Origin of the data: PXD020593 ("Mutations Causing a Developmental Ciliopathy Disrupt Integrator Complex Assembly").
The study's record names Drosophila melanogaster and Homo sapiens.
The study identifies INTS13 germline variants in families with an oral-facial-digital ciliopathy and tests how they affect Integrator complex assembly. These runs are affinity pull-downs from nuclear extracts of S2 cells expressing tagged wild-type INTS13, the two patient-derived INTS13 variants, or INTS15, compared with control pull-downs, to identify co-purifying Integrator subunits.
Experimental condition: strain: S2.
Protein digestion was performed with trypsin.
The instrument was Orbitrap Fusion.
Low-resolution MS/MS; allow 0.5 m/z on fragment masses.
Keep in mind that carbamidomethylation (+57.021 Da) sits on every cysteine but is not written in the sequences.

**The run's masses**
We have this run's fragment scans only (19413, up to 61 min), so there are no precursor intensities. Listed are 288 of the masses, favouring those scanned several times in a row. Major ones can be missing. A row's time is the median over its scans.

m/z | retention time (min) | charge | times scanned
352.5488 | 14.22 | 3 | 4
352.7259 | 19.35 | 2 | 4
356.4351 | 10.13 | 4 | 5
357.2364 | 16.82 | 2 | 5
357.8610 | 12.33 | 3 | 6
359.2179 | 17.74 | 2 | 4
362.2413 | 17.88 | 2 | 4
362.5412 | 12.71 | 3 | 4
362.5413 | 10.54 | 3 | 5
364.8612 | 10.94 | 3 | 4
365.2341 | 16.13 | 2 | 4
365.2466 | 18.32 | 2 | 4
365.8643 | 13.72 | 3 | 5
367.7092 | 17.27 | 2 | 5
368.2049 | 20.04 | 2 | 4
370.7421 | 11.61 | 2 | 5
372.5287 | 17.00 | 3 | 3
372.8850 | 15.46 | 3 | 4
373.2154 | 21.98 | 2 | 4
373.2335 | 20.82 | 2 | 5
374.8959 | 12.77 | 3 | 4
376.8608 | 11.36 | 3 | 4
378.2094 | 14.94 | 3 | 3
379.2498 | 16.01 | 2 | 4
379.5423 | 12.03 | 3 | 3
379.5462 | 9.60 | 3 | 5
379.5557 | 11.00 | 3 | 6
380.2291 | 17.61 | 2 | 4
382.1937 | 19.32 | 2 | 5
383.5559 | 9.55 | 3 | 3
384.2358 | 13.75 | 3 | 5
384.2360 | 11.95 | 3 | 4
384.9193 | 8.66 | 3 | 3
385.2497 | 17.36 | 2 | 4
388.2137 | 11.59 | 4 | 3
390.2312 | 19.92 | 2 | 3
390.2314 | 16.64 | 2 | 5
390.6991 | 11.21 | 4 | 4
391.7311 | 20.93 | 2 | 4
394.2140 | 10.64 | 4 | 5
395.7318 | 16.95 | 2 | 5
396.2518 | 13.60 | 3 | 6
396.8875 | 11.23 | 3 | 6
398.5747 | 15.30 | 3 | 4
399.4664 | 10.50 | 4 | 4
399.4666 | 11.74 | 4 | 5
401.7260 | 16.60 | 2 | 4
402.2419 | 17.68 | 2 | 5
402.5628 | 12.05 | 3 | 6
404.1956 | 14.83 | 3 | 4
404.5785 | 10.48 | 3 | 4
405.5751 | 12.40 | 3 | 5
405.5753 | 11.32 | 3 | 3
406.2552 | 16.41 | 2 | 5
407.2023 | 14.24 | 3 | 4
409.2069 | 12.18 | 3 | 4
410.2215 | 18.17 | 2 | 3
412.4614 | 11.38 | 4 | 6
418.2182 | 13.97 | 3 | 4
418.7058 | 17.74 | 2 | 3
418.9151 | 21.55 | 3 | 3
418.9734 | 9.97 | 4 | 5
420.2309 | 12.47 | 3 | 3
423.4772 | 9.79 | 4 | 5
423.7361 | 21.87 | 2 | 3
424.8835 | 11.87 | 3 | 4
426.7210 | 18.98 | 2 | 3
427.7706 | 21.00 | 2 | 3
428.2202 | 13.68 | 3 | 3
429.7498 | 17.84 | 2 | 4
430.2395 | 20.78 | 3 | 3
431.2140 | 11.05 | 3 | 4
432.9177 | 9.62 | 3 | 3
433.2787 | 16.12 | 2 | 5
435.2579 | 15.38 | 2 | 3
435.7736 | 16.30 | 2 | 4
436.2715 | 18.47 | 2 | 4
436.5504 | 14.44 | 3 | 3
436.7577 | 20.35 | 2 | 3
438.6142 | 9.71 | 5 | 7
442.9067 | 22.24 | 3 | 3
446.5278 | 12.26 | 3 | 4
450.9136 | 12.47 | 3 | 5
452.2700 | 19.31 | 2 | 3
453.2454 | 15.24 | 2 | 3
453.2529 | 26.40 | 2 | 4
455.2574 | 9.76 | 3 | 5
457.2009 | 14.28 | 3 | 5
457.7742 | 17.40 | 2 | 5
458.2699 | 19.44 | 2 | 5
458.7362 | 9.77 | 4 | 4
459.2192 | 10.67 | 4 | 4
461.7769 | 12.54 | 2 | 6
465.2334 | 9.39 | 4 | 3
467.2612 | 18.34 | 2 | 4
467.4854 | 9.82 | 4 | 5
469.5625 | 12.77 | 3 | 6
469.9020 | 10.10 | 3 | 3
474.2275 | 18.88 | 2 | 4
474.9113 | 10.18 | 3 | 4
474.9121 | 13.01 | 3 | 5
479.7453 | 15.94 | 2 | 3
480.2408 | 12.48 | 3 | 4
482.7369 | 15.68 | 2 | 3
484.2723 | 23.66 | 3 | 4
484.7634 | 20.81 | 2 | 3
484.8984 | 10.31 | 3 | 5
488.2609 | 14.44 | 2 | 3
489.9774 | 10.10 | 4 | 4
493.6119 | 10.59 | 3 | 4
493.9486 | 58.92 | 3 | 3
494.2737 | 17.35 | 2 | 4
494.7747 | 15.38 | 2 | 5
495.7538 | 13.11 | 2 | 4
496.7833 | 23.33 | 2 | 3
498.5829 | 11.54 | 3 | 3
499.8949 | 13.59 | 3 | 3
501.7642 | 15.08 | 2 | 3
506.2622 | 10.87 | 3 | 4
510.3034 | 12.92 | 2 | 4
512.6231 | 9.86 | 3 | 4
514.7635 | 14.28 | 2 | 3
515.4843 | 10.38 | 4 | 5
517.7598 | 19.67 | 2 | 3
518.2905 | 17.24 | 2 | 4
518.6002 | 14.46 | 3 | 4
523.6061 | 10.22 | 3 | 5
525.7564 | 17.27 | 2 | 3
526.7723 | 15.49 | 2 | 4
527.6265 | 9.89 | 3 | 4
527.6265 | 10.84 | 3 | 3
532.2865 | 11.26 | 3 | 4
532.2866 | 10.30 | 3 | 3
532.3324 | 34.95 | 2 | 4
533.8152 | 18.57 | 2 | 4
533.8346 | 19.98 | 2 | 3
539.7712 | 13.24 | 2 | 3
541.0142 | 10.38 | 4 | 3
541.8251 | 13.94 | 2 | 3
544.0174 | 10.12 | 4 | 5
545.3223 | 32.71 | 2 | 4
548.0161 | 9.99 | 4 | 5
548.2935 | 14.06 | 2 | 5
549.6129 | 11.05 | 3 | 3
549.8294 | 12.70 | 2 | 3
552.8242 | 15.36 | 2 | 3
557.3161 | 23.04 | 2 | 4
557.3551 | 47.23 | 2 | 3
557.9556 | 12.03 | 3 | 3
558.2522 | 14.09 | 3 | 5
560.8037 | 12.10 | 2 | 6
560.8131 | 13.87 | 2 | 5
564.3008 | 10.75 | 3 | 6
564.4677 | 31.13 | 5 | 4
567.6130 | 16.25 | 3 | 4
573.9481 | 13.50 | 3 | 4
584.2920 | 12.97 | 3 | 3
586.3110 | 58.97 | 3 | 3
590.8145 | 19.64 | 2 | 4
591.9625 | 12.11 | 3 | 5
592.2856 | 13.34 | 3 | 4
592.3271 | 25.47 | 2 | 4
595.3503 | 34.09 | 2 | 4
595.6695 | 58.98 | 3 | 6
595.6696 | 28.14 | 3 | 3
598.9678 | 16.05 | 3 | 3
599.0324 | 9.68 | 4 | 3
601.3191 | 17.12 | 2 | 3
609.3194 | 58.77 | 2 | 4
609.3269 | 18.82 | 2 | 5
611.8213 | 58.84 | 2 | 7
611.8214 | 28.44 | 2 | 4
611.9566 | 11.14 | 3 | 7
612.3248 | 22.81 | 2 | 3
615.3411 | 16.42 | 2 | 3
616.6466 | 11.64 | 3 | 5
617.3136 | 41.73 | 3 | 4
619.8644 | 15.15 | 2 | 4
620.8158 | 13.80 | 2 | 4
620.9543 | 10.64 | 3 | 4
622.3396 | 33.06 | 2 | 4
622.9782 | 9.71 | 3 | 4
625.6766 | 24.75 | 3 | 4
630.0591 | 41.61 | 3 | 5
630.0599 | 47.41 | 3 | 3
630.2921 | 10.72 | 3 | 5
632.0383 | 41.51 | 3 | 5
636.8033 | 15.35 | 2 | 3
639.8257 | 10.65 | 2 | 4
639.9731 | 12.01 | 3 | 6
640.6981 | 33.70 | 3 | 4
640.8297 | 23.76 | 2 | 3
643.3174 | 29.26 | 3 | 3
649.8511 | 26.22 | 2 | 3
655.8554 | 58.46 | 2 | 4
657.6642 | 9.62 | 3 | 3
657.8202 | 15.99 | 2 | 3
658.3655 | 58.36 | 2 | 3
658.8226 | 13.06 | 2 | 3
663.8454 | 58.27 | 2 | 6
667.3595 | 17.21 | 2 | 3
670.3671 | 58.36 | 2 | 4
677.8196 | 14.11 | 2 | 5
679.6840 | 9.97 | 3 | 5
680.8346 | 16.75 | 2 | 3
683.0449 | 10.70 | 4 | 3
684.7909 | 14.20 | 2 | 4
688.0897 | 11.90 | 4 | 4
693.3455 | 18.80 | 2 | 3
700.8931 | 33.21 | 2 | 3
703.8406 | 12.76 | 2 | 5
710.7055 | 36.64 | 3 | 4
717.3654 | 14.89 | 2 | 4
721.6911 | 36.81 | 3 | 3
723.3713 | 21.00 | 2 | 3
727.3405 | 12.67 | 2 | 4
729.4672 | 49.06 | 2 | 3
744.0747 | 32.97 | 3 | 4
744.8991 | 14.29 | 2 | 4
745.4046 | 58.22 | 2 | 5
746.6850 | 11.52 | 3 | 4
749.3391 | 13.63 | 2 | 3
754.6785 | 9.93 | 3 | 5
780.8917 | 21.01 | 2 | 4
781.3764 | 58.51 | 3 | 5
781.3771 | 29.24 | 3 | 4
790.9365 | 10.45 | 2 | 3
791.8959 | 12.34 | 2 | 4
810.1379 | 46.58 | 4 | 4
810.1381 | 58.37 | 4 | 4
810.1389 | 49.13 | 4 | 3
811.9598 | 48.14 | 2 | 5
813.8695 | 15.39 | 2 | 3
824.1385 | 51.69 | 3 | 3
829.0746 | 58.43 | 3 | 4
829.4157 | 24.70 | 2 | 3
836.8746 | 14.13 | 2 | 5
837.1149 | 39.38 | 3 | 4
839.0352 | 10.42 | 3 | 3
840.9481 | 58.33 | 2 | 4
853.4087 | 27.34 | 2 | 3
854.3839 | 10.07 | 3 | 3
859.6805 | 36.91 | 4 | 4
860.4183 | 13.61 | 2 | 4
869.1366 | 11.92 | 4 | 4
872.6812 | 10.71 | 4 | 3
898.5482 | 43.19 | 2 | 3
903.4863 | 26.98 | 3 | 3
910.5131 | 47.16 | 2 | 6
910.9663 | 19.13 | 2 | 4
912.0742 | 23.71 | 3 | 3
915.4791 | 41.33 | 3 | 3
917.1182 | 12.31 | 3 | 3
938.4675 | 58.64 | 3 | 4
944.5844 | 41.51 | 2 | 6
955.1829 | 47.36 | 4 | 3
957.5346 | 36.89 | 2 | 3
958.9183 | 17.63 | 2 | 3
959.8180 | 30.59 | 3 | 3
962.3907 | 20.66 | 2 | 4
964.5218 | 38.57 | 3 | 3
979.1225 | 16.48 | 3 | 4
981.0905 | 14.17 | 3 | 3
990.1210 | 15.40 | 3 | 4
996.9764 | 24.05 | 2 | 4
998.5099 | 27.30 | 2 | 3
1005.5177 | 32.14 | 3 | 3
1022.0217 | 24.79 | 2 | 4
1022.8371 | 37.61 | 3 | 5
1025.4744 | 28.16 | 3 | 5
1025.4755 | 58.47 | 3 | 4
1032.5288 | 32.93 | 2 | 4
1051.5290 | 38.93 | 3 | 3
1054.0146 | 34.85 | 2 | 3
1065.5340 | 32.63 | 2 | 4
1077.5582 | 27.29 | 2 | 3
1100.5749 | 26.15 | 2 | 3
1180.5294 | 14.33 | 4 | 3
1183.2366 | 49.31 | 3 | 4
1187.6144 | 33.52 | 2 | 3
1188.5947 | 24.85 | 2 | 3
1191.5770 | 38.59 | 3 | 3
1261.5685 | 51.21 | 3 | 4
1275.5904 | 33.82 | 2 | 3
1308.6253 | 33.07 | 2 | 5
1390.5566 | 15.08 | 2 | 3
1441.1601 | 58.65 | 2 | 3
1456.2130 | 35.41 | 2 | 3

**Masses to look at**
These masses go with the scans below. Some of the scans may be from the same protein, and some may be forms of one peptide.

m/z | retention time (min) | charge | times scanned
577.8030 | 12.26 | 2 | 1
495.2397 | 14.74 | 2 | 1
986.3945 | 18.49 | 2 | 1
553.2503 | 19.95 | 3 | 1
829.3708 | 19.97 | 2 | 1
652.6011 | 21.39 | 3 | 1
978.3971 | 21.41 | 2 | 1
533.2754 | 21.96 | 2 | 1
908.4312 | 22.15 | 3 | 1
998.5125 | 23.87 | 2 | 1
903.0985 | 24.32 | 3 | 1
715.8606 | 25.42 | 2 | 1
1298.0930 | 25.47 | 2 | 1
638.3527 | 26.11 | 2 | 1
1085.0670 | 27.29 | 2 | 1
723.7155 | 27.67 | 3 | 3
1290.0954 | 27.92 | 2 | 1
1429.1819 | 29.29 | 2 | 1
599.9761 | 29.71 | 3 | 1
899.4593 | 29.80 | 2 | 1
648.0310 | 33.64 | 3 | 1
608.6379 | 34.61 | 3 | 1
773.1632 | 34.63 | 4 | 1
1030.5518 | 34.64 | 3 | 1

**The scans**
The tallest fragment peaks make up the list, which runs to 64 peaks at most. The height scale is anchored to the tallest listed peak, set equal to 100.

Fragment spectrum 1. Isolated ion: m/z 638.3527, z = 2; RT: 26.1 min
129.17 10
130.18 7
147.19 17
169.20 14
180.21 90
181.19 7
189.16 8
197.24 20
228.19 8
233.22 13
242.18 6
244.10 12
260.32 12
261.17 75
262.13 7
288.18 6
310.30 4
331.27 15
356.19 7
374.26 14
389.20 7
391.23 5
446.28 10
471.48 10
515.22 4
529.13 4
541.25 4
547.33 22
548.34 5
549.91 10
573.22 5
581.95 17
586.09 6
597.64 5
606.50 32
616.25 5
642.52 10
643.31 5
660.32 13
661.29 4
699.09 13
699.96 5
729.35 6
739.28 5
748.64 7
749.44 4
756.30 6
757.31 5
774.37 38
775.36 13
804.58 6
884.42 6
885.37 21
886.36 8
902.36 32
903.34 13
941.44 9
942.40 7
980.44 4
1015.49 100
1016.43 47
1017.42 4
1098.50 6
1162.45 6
Top hit: IM[Oxidation]LQNLTDALK
Reliability: 0.99
Protein: Integrator complex subunit 11 (IntS11, Q9VAH9)
Fragment ions:
129.17 → y1-18
147.19 → y1
233.22 → a2
242.18 → y2-18
260.32 → y2
261.17 → b2
331.27 → y3
356.19 → b3-18
374.26 → b3
446.28 → y4
547.33 → y5
548.34 → y5 isotope
581.95 → y10^2
616.25 → b5
642.52 → y6-18
660.32 → y6
661.29 → y6 isotope
729.35 → b6
756.30 → y7-18
774.37 → y7
775.36 → y7 isotope
884.42 → y8-18
885.37 → y8-17
886.36 → y8-17 isotope
902.36 → y8
903.34 → y8 isotope
1015.49 → y9
1016.43 → y9 isotope

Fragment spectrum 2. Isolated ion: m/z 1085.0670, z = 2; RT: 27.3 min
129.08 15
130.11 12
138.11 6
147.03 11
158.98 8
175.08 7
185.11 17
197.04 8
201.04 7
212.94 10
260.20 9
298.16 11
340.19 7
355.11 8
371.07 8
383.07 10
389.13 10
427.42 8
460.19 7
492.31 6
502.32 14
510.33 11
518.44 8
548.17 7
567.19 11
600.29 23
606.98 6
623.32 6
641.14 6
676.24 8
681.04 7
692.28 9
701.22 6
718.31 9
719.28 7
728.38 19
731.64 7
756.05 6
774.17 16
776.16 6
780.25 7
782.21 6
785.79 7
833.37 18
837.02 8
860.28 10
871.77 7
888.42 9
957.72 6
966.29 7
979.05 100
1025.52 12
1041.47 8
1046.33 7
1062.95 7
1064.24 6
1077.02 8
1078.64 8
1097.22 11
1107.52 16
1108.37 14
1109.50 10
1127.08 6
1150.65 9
Top hit: VIPVTLHQSMMVDTDLEIK
Reliability: 0.99
Protein: Integrator complex subunit 11 (IntS11, Q9VAH9)
Fragment ions:
129.08 → y1-18
147.03 → y1
185.11 → a2
212.94 → b2
260.20 → y2
371.07 → y3-18
389.13 → y3
492.31 → b5-18
502.32 → y4
510.33 → b5
600.29 → y5-17
623.32 → b6
641.14 → y11^2
701.22 → y6-17
718.31 → y6
833.37 → y7
888.42 → b8
979.05 → y17^2

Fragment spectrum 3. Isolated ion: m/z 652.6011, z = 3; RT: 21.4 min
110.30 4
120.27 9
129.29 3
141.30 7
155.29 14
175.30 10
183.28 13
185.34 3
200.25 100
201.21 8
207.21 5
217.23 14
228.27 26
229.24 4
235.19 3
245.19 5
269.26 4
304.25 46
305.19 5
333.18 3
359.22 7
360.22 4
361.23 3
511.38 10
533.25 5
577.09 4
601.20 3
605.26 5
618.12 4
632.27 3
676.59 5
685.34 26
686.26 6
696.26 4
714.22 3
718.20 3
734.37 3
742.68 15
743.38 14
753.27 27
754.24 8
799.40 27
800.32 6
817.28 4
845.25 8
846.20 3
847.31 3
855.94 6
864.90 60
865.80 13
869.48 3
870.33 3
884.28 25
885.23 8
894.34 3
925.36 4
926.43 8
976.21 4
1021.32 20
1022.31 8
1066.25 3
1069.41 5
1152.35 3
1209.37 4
Top hit: NIMLDCGMHMGYNDER
Reliability: 0.99
Protein: Integrator complex subunit 11 (IntS11, Q9VAH9)
Fragment ions:
110.30 → imm(H)
175.30 → y1
200.25 → a2
228.27 → b2
304.25 → y2
359.22 → b3
511.38 → y8^2
533.25 → y4
605.26 → y10^2
685.34 → y11^2
696.26 → y5
742.68 → y12^2
753.27 → y6
754.24 → y6 isotope
799.40 → y13^2
864.90 → y14^2
884.28 → y7
885.23 → y7 isotope
1021.32 → y8
1022.31 → y8 isotope
1209.37 → y10

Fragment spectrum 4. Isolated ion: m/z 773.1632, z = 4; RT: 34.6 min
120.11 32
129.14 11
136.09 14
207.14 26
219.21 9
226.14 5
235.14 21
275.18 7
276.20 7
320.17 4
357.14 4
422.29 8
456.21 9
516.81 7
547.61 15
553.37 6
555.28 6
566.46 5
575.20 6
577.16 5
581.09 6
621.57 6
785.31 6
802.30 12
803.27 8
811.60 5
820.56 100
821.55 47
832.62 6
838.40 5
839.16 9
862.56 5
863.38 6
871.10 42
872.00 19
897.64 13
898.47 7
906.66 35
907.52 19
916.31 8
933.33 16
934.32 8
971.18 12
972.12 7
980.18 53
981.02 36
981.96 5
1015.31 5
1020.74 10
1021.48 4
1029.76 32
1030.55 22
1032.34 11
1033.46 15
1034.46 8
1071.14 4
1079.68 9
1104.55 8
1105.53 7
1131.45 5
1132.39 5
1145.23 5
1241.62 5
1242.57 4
Top hit: AYIDNPGAMVVFATPGMLHAGLSLQIFKK
Reliability: 0.99
Protein: Integrator complex subunit 11 (IntS11, Q9VAH9)
Fragment ions:
120.11 → imm(F)
129.14 → y1-18 or y2-18^2
136.09 → imm(Y)
207.14 → a2
235.14 → b2
275.18 → y2
320.17 → a3
422.29 → y3
547.61 → y15^3
577.16 → b5
581.09 → y16^3
785.31 → b8-17
802.30 → b8
803.27 → b8 isotope
820.56 → y15^2
863.38 → y7
871.10 → y16^2
897.64 → y17-18^2
906.66 → y17^2
916.31 → b9-17 or b18-18^2
933.33 → b9
934.32 → b9 isotope
971.18 → y18-18^2
980.18 → y18^2
1020.74 → y19-18^2 or b20-17^2
1029.76 → y19^2
1032.34 → b10
1033.46 → y9
1034.46 → y9 isotope
1104.55 → y10
1131.45 → b11
1132.39 → b11 isotope
1241.62 → y11
1242.57 → y11 isotope

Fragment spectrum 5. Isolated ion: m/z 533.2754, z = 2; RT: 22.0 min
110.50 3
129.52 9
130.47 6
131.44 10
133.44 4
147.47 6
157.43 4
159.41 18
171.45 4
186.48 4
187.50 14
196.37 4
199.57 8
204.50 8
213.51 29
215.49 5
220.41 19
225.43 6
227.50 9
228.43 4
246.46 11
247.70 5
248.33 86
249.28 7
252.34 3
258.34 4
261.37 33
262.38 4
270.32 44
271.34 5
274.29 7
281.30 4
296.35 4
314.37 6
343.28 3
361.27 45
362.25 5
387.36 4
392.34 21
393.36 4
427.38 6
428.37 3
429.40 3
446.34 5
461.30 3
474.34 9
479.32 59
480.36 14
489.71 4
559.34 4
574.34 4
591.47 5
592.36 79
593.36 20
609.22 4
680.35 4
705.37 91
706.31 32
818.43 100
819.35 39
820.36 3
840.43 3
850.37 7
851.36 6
Top hit: SCLLLSMGGK
Reliability: 0.99
Protein: Integrator complex subunit 11 (IntS11, Q9VAH9)
Fragment ions:
204.50 → y2
220.41 → a2
248.33 → b2
261.37 → y3
343.28 → b3-18
361.27 → b3
362.25 → b3 isotope
392.34 → y4
393.36 → y4 isotope
446.34 → a4
461.30 → y5-18
474.34 → b4
479.32 → y5
480.36 → y5 isotope
574.34 → y6-18
592.36 → y6
593.36 → y6 isotope
705.37 → y7
706.31 → y7 isotope
818.43 → y8
819.35 → y8 isotope

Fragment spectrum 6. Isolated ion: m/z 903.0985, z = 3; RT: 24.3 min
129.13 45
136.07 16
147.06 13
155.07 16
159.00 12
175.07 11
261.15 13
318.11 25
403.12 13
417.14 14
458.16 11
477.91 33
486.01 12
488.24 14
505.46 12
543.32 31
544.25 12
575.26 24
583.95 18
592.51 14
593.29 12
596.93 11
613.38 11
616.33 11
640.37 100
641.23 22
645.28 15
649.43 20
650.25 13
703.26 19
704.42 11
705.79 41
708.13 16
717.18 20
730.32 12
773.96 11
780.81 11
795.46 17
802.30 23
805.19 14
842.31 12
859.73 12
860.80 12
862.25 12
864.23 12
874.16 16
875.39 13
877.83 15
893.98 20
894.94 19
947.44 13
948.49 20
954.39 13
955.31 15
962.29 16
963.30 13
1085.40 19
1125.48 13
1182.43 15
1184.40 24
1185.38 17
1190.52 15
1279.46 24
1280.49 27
Top hit: KWAPNENNMVIMPGYCVQGTVGNK
Reliability: 0.99
Protein: Integrator complex subunit 11 (IntS11, Q9VAH9)
Fragment ions:
129.13 → y1-18
136.07 → imm(Y)
147.06 → y1
159.00 → imm(W)
261.15 → y2
318.11 → y3
417.14 → y4
477.91 → b8^2
543.32 → b9^2
575.26 → y6
640.37 → y12^2
649.43 → b11^2
703.26 → y7
704.42 → y7 isotope
705.79 → y13^2
802.30 → y8
877.83 → y16^2
954.39 → b8
962.29 → y9
1085.40 → b9
1125.48 → y10
1182.43 → y11
1184.40 → b10
1185.38 → b10 isotope
1279.46 → y12 or b11-18
1280.49 → b11-17

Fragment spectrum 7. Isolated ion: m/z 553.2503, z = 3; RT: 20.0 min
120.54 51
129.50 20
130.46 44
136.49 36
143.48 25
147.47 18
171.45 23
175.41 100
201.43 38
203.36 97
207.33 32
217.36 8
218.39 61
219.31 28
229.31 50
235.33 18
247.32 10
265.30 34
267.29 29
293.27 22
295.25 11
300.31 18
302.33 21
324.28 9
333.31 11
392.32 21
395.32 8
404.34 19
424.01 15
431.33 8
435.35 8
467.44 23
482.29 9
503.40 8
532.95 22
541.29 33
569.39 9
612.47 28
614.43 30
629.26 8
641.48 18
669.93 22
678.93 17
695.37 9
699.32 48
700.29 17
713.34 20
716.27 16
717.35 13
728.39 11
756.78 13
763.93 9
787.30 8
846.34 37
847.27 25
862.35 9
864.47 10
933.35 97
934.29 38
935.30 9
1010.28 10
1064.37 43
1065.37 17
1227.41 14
Top hit: MAVEYMSFSAHADAK
Reliability: 0.99
Protein: Integrator complex subunit 11 (IntS11, Q9VAH9)
Fragment ions:
218.39 → y2
302.33 → b3
333.31 → y3
404.34 → y4
424.01 → y8^2
431.33 → b4
467.44 → y9^2
532.95 → y10^2
541.29 → y5
612.47 → y6
614.43 → y11^2
669.93 → y12-18^2
678.93 → y12^2
699.32 → y7
700.29 → y7 isotope
728.39 → y13^2
756.78 → b14^2
763.93 → y14^2
846.34 → y8
847.27 → y8 isotope
933.35 → y9
934.29 → y9 isotope
1064.37 → y10
1065.37 → y10 isotope
1227.41 → y11

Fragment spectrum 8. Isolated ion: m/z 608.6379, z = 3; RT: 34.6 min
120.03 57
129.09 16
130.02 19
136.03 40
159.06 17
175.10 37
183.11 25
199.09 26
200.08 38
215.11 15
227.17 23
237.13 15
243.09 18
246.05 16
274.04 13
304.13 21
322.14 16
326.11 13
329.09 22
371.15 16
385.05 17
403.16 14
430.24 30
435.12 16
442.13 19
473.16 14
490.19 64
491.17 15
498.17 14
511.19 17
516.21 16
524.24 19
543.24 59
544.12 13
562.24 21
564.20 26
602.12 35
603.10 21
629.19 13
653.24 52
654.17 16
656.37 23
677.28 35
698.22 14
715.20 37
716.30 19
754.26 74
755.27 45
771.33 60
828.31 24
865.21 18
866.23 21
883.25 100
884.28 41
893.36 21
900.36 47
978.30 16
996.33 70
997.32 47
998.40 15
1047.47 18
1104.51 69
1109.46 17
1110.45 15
Top hit: AQELCILLETYWER
Reliability: 0.99
Protein: Integrator complex subunit 11 (IntS11, Q9VAH9)
Fragment ions:
136.03 → imm(Y)
159.06 → imm(W)
175.10 → y1
200.08 → b2
304.13 → y2
329.09 → b3
442.13 → b4
473.16 → y3-17
490.19 → y3
491.17 → y3 isotope
602.12 → b5
653.24 → y4
654.17 → y4 isotope
698.22 → b6-17
715.20 → b6
716.30 → b6 isotope
754.26 → y5
755.27 → y5 isotope
828.31 → b7
866.23 → y6-17
883.25 → y6
884.28 → y6 isotope
996.33 → y7
997.32 → y7 isotope
1109.46 → y8

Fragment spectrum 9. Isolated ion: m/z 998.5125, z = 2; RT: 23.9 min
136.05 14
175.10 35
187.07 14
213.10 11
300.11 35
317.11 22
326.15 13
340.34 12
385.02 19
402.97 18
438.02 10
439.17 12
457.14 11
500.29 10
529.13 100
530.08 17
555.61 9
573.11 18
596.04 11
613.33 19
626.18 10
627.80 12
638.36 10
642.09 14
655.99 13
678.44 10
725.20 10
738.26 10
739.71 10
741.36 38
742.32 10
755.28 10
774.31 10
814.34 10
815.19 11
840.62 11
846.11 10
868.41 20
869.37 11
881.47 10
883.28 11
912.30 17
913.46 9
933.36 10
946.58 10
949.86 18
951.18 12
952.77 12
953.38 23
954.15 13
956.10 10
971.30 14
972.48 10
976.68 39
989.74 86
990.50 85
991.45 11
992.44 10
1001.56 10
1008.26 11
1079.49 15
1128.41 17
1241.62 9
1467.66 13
Top hit: CRPDLLISESTYATTIR
Reliability: 0.90
Protein: Integrator complex subunit 11 (IntS11, Q9VAH9)
Fragment ions:
136.05 → imm(Y)
175.10 → y1
300.11 → b2-17
317.11 → b2
529.13 → b4
530.08 → b4 isotope
642.09 → b5
738.26 → b6-17
755.28 → b6
868.41 → b7
869.37 → b7 isotope
912.30 → y8
913.46 → y8 isotope
989.74 → parent-18^2
1128.41 → y10
1241.62 → y11
1467.66 → y13

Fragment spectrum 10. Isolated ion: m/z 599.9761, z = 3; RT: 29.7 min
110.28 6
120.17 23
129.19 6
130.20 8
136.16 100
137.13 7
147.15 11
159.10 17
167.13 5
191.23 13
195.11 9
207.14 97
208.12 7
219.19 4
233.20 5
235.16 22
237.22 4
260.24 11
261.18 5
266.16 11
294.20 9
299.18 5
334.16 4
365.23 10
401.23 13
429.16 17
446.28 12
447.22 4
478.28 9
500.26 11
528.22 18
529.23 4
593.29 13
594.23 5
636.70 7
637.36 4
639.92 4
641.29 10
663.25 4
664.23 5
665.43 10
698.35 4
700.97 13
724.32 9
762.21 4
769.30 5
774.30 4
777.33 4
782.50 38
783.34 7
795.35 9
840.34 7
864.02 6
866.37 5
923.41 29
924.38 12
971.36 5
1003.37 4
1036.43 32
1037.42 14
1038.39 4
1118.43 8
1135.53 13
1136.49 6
Top hit: AYYAGHVLGAAMFWIK
Reliability: 0.99
Protein: Integrator complex subunit 11 (IntS11, Q9VAH9)
Fragment ions:
120.17 → imm(F)
136.16 → imm(Y)
147.15 → y1
159.10 → imm(W)
207.14 → a2
235.16 → b2
260.24 → y2
429.16 → y3-17 or b8-18^2
446.28 → y3
447.22 → y3 isotope
593.29 → y4
594.23 → y4 isotope
663.25 → b6
665.43 → y12^2
700.97 → y13^2
724.32 → y5
762.21 → b7
777.33 → y6-18
782.50 → y14^2
795.35 → y6
864.02 → y15^2
866.37 → y7
923.41 → y8
924.38 → y8 isotope
1003.37 → b10
1036.43 → y9
1037.42 → y9 isotope
1135.53 → y10
1136.49 → y10 isotope

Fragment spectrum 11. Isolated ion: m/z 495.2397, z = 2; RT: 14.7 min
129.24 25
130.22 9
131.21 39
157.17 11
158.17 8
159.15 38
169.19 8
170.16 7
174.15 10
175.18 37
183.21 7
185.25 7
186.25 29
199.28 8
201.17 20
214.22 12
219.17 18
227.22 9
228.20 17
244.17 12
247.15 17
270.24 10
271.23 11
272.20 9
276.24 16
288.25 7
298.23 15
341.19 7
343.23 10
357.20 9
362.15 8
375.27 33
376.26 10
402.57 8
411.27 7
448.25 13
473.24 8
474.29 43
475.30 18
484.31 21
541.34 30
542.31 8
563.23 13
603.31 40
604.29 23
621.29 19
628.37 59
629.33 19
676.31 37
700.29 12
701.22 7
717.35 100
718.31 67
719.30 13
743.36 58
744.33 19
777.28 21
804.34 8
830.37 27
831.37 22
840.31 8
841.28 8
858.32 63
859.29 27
Top hit: MDDSGPVIR
Reliability: 0.99
Protein: Integrator complex subunit 11 (IntS11, Q9VAH9)
Fragment ions:
157.17 → y1-18
175.18 → y1
219.17 → a2
247.15 → b2
270.24 → y2-18
271.23 → y5^2 or y2-17
288.25 → y2
362.15 → b3
484.31 → y4
541.34 → y5
542.31 → y5 isotope
603.31 → b6
628.37 → y6
629.33 → y6 isotope
743.36 → y7
744.33 → y7 isotope
840.31 → y8-18
858.32 → y8
859.29 → y8 isotope

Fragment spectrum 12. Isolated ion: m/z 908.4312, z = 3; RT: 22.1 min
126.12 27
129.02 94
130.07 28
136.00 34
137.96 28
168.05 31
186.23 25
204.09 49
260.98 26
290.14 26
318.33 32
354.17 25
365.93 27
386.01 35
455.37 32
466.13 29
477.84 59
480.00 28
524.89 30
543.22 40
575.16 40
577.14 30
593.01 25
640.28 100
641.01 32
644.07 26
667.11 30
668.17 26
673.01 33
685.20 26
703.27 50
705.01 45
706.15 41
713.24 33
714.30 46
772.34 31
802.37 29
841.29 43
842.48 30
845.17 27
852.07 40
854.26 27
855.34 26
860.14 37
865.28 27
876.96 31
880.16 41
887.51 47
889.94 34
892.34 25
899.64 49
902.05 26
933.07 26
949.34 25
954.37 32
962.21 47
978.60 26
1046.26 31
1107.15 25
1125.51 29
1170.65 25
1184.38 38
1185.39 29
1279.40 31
Compared with scan 6, this peptide measures about 16.00 Da heavier. Shared peaks include scan 6's b10, y2, y6, y7, y8, y9, y10 and y12^2.
Top hit: KWAPNENNMVIM[Oxidation]PGYCVQGTVGNK
Reliability: 0.98
Protein: Integrator complex subunit 11 (IntS11, Q9VAH9)
Fragment ions:
129.02 → y1-18
136.00 → imm(Y)
260.98 → y2
386.01 → b3
466.13 → b4-17
477.84 → b8^2
543.22 → b9^2
575.16 → y6
640.28 → y12^2
685.20 → y7-18
703.27 → y7
802.37 → y8
954.37 → b8
962.21 → y9
1125.51 → y10
1184.38 → b10
1185.39 → b10 isotope
1279.40 → y12

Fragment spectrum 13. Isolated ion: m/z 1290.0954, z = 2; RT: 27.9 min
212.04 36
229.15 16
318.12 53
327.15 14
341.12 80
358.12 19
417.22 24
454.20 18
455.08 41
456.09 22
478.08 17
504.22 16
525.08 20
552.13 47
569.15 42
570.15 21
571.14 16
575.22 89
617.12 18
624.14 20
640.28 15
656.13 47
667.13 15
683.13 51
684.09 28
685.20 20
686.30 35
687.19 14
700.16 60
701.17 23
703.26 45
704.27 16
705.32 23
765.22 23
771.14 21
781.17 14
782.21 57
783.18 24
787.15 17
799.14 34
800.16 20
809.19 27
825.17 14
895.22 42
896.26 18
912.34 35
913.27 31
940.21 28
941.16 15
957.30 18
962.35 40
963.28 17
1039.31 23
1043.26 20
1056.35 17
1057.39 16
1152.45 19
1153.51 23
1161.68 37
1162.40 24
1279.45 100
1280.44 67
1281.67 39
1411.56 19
Relative to scan 6, this peptide measures about 128.10 Da lighter. The peaks in common include that scan's y3, y4, y6, y7, y9 and y12^2. Moved by the same mass: that scan's b9 to 957.30 (b8 here), b10 to 1056.35 (b9 here).
Top hit: WAPNENNMVIMPGYCVQGTVGNK
Reliability: 0.90
Protein: Integrator complex subunit 11 (IntS11, Q9VAH9)
Fragment ions:
318.12 → y3
327.15 → a3
417.22 → y4
575.22 → y6
640.28 → y12^2
686.30 → y7-17
687.19 → y7-17 isotope
703.26 → y7
704.27 → y7 isotope
809.19 → b7-17
940.21 → b8-17
941.16 → b8-17 isotope
957.30 → b8
962.35 → y9
963.28 → y9 isotope
1039.31 → b9-17
1056.35 → b9
1152.45 → b10-17
1161.68 → y21^2
1279.45 → y12
1280.44 → y12 isotope

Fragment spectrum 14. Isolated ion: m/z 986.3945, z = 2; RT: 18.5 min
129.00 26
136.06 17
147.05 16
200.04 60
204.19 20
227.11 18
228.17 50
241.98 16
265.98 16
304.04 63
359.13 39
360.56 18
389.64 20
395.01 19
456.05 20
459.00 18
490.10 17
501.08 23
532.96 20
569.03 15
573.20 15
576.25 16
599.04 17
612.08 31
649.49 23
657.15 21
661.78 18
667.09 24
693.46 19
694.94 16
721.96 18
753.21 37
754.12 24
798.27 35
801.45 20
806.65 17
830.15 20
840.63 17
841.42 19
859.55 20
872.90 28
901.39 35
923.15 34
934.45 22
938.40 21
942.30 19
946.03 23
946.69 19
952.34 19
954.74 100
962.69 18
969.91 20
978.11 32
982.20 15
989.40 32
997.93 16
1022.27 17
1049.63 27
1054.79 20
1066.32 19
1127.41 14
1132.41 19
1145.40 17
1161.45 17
Against scan 3, this peptide measures about 15.99 Da heavier. Recurring here: that scan's b2, b3, y2, y4 and y6. Shifted by that mass, divided by the ion's charge: scan 3's y11^2 to 693.46, y14^2 to 872.90.
Top hit: NIMLDCGM[Oxidation]HMGYNDER
Reliability: 0.55
Runners-up: NIMLDCGMHM[Oxidation]GYNDER - 0.30
The site of the modification is ambiguous.
Protein: Integrator complex subunit 11 (IntS11, Q9VAH9)
Fragment ions (first sequence):
136.06 → imm(Y)
200.04 → a2
228.17 → b2
304.04 → y2
359.13 → b3
532.96 → y4
693.46 → y11^2
753.21 → y6
872.90 → y14^2

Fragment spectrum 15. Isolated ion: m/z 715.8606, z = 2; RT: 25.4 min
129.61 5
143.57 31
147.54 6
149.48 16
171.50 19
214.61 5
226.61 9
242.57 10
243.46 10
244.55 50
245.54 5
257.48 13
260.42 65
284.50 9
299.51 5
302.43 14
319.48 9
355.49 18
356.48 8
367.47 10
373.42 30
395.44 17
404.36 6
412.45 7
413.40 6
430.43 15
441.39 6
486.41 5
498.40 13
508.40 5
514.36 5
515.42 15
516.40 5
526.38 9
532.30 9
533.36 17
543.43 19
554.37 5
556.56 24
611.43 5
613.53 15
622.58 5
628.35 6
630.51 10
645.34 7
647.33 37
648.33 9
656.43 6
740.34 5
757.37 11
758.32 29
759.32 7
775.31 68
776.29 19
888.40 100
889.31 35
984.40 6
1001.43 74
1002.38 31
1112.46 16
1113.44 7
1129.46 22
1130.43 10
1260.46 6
Top hit: GIMQLIQNCEPK
Reliability: 0.99
Protein: Integrator complex subunit 11 (IntS11, Q9VAH9)
Fragment ions:
244.55 → y2
302.43 → b3
373.42 → y3
412.45 → b4-18
430.43 → b4
515.42 → a5 or y4-18
526.38 → b5-17
533.36 → y4
543.43 → b5
556.56 → y9-18^2
647.33 → y5
648.33 → y5 isotope
656.43 → b6
757.37 → y6-18
775.31 → y6
776.29 → y6 isotope
888.40 → y7
889.31 → y7 isotope
1001.43 → y8
1002.38 → y8 isotope
1129.46 → y9
1130.43 → y9 isotope

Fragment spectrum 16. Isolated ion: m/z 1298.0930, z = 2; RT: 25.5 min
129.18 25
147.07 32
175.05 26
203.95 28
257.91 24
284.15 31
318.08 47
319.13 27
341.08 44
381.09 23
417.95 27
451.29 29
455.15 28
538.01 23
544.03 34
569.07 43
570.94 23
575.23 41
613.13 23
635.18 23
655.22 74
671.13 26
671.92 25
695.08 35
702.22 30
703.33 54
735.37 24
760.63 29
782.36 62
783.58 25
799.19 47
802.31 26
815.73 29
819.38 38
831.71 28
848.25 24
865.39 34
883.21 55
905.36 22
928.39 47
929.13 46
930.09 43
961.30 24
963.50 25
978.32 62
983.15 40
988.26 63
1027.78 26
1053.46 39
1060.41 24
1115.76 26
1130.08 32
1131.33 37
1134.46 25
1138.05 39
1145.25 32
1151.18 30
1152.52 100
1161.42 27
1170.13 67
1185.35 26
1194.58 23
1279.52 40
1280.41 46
Relative to scan 13, the neutral mass is about 16.00 Da heavier. Shared peaks include scan 13's y3, y6, y7 and y12.
Top hit: WAPNENNM[Oxidation]VIMPGYCVQGTVGNK
Reliability: 0.55
Runners-up: WAPNENNMVIM[Oxidation]PGYCVQGTVGNK - 0.35
The site of the modification is ambiguous.
Protein: Integrator complex subunit 11 (IntS11, Q9VAH9)
Fragment ions (first sequence):
129.18 → y1-18
147.07 → y1
257.91 → b2
318.08 → y3
451.29 → b4-18
575.23 → y6
703.33 → y7
802.31 → y8
1185.35 → b10
1279.52 → y12

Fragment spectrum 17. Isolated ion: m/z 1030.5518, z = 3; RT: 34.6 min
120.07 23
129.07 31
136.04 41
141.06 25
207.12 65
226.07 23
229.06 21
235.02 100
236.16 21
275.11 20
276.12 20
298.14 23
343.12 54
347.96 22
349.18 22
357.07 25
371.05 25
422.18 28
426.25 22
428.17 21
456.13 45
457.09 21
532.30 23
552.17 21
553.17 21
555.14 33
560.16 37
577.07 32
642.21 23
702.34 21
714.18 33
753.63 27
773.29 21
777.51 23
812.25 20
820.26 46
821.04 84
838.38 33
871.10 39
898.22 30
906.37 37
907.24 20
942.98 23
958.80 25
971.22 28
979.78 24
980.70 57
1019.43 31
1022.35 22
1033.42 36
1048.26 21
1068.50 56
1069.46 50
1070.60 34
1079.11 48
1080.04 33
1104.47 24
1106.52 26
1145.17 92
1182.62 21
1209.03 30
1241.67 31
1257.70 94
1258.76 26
Same neutral mass as scan 4, in a different charge state and at about the same time. The peaks in common include that scan's y3, y9, y10, y11, y15^2, y16^2, y17^2 and y18^2.
Top hit: AYIDNPGAMVVFATPGMLHAGLSLQIFKK
Reliability: 0.99
Protein: Integrator complex subunit 11 (IntS11, Q9VAH9)
Fragment ions:
120.07 → imm(F)
136.04 → imm(Y)
207.12 → a2
235.02 → b2
275.11 → y2
347.96 → b3
422.18 → y3
577.07 → b5
820.26 → y15^2
838.38 → y24^3
871.10 → y16^2
906.37 → y17^2
979.78 → y18^2
1033.42 → y9
1079.11 → y20^2
1104.47 → y10
1209.03 → y23^2
1241.67 → y11

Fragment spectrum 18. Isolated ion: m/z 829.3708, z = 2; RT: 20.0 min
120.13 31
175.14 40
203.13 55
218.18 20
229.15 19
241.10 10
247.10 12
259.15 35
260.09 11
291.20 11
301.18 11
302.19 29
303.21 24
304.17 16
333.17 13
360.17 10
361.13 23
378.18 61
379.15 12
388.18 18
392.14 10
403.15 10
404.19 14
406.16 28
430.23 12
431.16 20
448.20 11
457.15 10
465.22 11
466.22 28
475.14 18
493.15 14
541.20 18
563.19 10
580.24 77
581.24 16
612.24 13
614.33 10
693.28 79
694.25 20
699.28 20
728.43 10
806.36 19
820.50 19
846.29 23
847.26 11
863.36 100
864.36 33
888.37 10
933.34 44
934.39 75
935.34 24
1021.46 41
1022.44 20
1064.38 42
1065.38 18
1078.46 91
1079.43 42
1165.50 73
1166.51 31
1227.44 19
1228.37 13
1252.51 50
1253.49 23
Same neutral mass as scan 7, at another charge and at about the same time. Shared peaks include that scan's y6, y7, y8, y9, y10, y11, y11^2 and y13^2.
Top hit: MAVEYMSFSAHADAK
Reliability: 0.99
Protein: Integrator complex subunit 11 (IntS11, Q9VAH9)
Fragment ions:
120.13 → imm(F)
175.14 → a2
203.13 → b2
218.18 → y2
302.19 → b3
333.17 → y3
403.15 → a4
404.19 → y4
431.16 → b4
541.20 → y5
612.24 → y6
614.33 → y11^2
699.28 → y7
728.43 → y13^2
820.50 → parent-18^2
846.29 → y8
847.26 → y8 isotope
933.34 → y9
1064.38 → y10
1065.38 → y10 isotope
1227.44 → y11
1228.37 → y11 isotope

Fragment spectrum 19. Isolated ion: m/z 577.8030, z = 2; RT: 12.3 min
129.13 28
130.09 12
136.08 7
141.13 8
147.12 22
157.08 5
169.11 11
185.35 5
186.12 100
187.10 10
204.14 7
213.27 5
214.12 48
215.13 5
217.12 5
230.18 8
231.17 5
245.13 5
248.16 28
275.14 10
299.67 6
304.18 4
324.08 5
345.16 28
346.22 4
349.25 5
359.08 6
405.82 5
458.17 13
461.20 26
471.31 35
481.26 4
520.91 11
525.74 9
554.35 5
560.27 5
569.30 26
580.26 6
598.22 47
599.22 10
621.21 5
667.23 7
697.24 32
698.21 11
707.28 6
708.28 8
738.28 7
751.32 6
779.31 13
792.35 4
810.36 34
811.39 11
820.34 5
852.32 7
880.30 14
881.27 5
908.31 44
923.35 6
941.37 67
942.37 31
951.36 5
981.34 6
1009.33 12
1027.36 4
Top hit: NVMLVHGEAGK
Reliability: 0.99
Protein: Integrator complex subunit 11 (IntS11, Q9VAH9)
Fragment ions:
129.13 → y1-18
147.12 → y1
186.12 → a2
204.14 → y2
214.12 → b2
275.14 → y3
299.67 → y6^2
345.16 → b3
349.25 → y7^2
405.82 → y8^2
458.17 → b4
461.20 → y5
471.31 → y9^2
520.91 → y10^2
580.26 → y6-18
598.22 → y6
599.22 → y6 isotope
697.24 → y7
698.21 → y7 isotope
751.32 → b7
792.35 → y8-18
810.36 → y8
811.39 → y8 isotope
880.30 → b8
881.27 → b8 isotope
941.37 → y9
942.37 → y9 isotope
951.36 → b9

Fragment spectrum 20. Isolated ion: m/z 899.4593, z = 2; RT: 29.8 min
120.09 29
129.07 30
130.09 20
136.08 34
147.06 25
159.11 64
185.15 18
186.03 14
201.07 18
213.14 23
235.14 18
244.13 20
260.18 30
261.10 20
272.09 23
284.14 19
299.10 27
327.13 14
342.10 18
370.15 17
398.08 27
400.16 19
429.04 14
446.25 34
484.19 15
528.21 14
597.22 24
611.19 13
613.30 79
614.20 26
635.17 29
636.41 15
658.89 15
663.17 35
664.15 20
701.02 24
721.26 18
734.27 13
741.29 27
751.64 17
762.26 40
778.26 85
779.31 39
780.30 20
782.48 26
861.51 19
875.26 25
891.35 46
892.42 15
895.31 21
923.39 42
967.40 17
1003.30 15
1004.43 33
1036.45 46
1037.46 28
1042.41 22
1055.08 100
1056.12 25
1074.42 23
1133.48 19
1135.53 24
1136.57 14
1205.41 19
Same neutral mass as scan 10, at another charge and at about the same time. Shared peaks include that scan's y1, y2, y3, y8, y9, y10, y13^2 and y14^2.
Top hit: AYYAGHVLGAAMFWIK
Reliability: 0.99
Protein: Integrator complex subunit 11 (IntS11, Q9VAH9)
Fragment ions:
120.09 → imm(F)
129.07 → y1-18
136.08 → imm(Y)
147.06 → y1
159.11 → imm(W)
235.14 → b2
260.18 → y2
370.15 → a3
398.08 → b3
446.25 → y3
635.17 → a6
663.17 → b6
664.15 → b6 isotope
701.02 → y13^2
734.27 → a7
762.26 → b7
778.26 → y6-17
779.31 → y6-17 isotope
782.48 → y14^2
875.26 → b8
891.35 → parent-17^2
923.39 → y8
1003.30 → b10
1036.45 → y9
1037.46 → y9 isotope
1074.42 → b11
1135.53 → y10
1136.57 → y10 isotope
1205.41 → b12

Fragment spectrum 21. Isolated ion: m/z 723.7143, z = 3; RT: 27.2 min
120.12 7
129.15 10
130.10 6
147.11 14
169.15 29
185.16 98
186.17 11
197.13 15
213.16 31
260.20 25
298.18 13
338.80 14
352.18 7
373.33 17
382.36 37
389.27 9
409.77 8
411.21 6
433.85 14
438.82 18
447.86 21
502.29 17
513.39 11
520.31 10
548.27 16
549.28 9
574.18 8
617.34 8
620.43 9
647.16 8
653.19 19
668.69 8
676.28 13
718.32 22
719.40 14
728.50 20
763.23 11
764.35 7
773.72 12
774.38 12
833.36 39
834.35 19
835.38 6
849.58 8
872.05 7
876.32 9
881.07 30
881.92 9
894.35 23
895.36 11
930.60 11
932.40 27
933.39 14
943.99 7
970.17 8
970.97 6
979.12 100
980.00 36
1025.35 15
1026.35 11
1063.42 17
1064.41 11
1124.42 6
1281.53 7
The same neutral mass as scan 2, at another charge and at about the same time. Shared peaks include scan 2's b2, y1, y2, y3, y4, y6, y7 and y17^2.
Top hit: VIPVTLHQSMMVDTDLEIK
Reliability: 0.99
Protein: Integrator complex subunit 11 (IntS11, Q9VAH9)
Fragment ions:
129.15 → y1-18
147.11 → y1
185.16 → a2
213.16 → b2
260.20 → y2
389.27 → y3
502.29 → y4
617.34 → y5
653.19 → y17^3
668.69 → b12^2
718.32 → y6
773.72 → y13^2
833.36 → y7
872.05 → y15-18^2
881.07 → y15^2
930.60 → y16^2
932.40 → y8
933.39 → y8 isotope
970.17 → y17-18^2
979.12 → y17^2
1063.42 → y9
1064.41 → y9 isotope
1281.53 → y11

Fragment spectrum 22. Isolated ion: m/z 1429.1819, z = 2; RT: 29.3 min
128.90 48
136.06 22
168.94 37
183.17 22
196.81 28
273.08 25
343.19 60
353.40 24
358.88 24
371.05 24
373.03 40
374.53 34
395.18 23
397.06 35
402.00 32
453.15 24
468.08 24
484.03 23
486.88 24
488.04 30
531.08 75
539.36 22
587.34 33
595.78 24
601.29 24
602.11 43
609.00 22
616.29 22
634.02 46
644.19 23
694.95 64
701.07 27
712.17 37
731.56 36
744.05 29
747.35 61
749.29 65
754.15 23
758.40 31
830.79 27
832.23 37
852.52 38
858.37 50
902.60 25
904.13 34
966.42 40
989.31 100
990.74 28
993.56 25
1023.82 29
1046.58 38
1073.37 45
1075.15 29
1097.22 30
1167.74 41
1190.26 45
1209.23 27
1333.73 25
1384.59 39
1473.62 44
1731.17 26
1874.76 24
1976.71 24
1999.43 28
Top hit: IKDEFNLETYMPAN[Deamidated]GETCVISTPVK
Reliability: 0.70
Protein: Integrator complex subunit 11 (IntS11, Q9VAH9), if the peptide is right
Fragment ions:
128.90 → y1-18
136.06 → imm(Y)
343.19 → y3
468.08 → b4-18
531.08 → y5
616.29 → b5-17
644.19 → y6
747.35 → b6
989.31 → b8
1073.37 → b9-17
1190.26 → y11
1384.59 → b11
1473.62 → y14

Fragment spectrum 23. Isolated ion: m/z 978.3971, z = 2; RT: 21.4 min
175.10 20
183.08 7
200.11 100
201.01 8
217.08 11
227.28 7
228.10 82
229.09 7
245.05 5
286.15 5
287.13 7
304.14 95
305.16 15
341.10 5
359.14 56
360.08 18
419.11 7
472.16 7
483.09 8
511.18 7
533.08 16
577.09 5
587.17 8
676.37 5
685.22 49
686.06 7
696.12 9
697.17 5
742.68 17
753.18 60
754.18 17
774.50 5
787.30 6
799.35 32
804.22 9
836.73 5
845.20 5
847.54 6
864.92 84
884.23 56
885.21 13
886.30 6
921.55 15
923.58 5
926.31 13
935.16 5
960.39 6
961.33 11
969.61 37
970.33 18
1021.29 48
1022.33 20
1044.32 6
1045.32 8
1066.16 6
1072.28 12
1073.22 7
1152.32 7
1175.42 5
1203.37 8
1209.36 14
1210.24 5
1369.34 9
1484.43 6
Same neutral mass as scan 3, in a different charge state and at about the same time. Recurring here: that scan's y7, y8, y8^2, y10, y11^2, y12^2, y13^2 and y14^2.
Top hit: NIMLDCGMHMGYNDER
Reliability: 0.99
Protein: Integrator complex subunit 11 (IntS11, Q9VAH9)
Fragment ions:
175.10 → y1
200.11 → a2
228.10 → b2
286.15 → y2-18
287.13 → y2-17
304.14 → y2
341.10 → b3-18
359.14 → b3
360.08 → b3 isotope
419.11 → y3
472.16 → b4
511.18 → y8^2
533.08 → y4
587.17 → b5
685.22 → y11^2
696.12 → y5
697.17 → y5 isotope
742.68 → y12^2
753.18 → y6
754.18 → y6 isotope
787.30 → b7-17
799.35 → y13^2
804.22 → b7
864.92 → y14^2
884.23 → y7
885.21 → y7 isotope
921.55 → y15^2
935.16 → b8
969.61 → parent-18^2
970.33 → parent-17^2
1021.29 → y8
1022.33 → y8 isotope
1044.32 → a9
1072.28 → b9
1073.22 → b9 isotope
1152.32 → y9
1175.42 → a10
1203.37 → b10
1209.36 → y10
1210.24 → y10 isotope
1369.34 → y11
1484.43 → y12

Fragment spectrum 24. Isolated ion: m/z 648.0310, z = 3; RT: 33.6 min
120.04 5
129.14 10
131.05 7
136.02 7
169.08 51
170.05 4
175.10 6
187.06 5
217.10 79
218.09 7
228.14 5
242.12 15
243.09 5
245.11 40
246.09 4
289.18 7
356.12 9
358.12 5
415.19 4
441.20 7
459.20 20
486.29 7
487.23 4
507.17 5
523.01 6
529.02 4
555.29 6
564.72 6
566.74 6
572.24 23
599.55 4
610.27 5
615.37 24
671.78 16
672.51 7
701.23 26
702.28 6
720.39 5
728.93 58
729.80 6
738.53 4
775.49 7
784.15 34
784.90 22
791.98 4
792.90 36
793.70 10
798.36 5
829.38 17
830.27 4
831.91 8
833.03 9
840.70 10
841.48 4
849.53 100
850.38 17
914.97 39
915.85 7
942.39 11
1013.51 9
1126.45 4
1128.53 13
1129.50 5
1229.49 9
Top hit: IMLQNLTDALKEIGINR
Reliability: 0.99
Protein: Integrator complex subunit 11 (IntS11, Q9VAH9)
Fragment ions:
175.10 → y1
217.10 → a2
245.11 → b2
289.18 → y2
358.12 → b3
415.19 → y7^2
441.20 → y4-18
459.20 → y4
507.17 → y9^2
555.29 → y5-17
564.72 → y10^2
572.24 → y5
615.37 → y11^2
671.78 → y12^2
701.23 → y6
702.28 → y6 isotope
728.93 → y13^2
792.90 → y14^2
829.38 → y7
830.27 → y7 isotope
849.53 → y15^2
914.97 → y16^2
942.39 → y8
1013.51 → y9
1128.53 → y10
1129.50 → y10 isotope
1229.49 → y11

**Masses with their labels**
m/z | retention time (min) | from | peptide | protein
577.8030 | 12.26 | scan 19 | NVMLVHGEAGK | IntS11
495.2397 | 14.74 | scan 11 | MDDSGPVIR | IntS11
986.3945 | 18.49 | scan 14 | NIMLDCGM[Oxidation]HMGYNDER (site uncertain) | IntS11
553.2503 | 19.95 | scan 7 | MAVEYMSFSAHADAK | IntS11
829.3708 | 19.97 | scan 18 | MAVEYMSFSAHADAK | IntS11
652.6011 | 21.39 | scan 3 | NIMLDCGMHMGYNDER | IntS11
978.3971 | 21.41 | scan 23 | NIMLDCGMHMGYNDER | IntS11
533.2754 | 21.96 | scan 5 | SCLLLSMGGK | IntS11
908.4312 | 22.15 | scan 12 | KWAPNENNMVIM[Oxidation]PGYCVQGTVGNK | IntS11
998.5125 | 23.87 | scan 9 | CRPDLLISESTYATTIR | IntS11
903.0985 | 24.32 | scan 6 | KWAPNENNMVIMPGYCVQGTVGNK | IntS11
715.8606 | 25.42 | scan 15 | GIMQLIQNCEPK | IntS11
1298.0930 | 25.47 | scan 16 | WAPNENNM[Oxidation]VIMPGYCVQGTVGNK (site uncertain) | IntS11
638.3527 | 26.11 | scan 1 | IM[Oxidation]LQNLTDALK | IntS11
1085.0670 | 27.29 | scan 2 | VIPVTLHQSMMVDTDLEIK | IntS11
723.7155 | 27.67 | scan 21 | VIPVTLHQSMMVDTDLEIK | IntS11
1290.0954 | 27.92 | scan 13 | WAPNENNMVIMPGYCVQGTVGNK | IntS11
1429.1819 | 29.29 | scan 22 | IKDEFNLETYMPAN[Deamidated]GETCVISTPVK (uncertain) | IntS11, if the peptide is right
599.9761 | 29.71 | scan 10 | AYYAGHVLGAAMFWIK | IntS11
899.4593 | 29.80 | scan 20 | AYYAGHVLGAAMFWIK | IntS11
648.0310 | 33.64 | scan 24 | IMLQNLTDALKEIGINR | IntS11
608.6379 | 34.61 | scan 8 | AQELCILLETYWER | IntS11
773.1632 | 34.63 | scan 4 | AYIDNPGAMVVFATPGMLHAGLSLQIFKK | IntS11
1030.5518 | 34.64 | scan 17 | AYIDNPGAMVVFATPGMLHAGLSLQIFKK | IntS11

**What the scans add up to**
- Scans 1, 2, 3, 4, 5, 6, 7, 8, 9, 10, 11, 12, 13, 14, 15, 16, 17, 18, 19, 20, 21, 23 and 24: 15 peptides of Integrator complex subunit 11 (IntS11, Q9VAH9). These scans cover residues 18-43, 133-167, 195-211, 245-258, 311-362, 382-419, 492-508 and 519-527 of its 597 residues. Scan 22 may belong here too.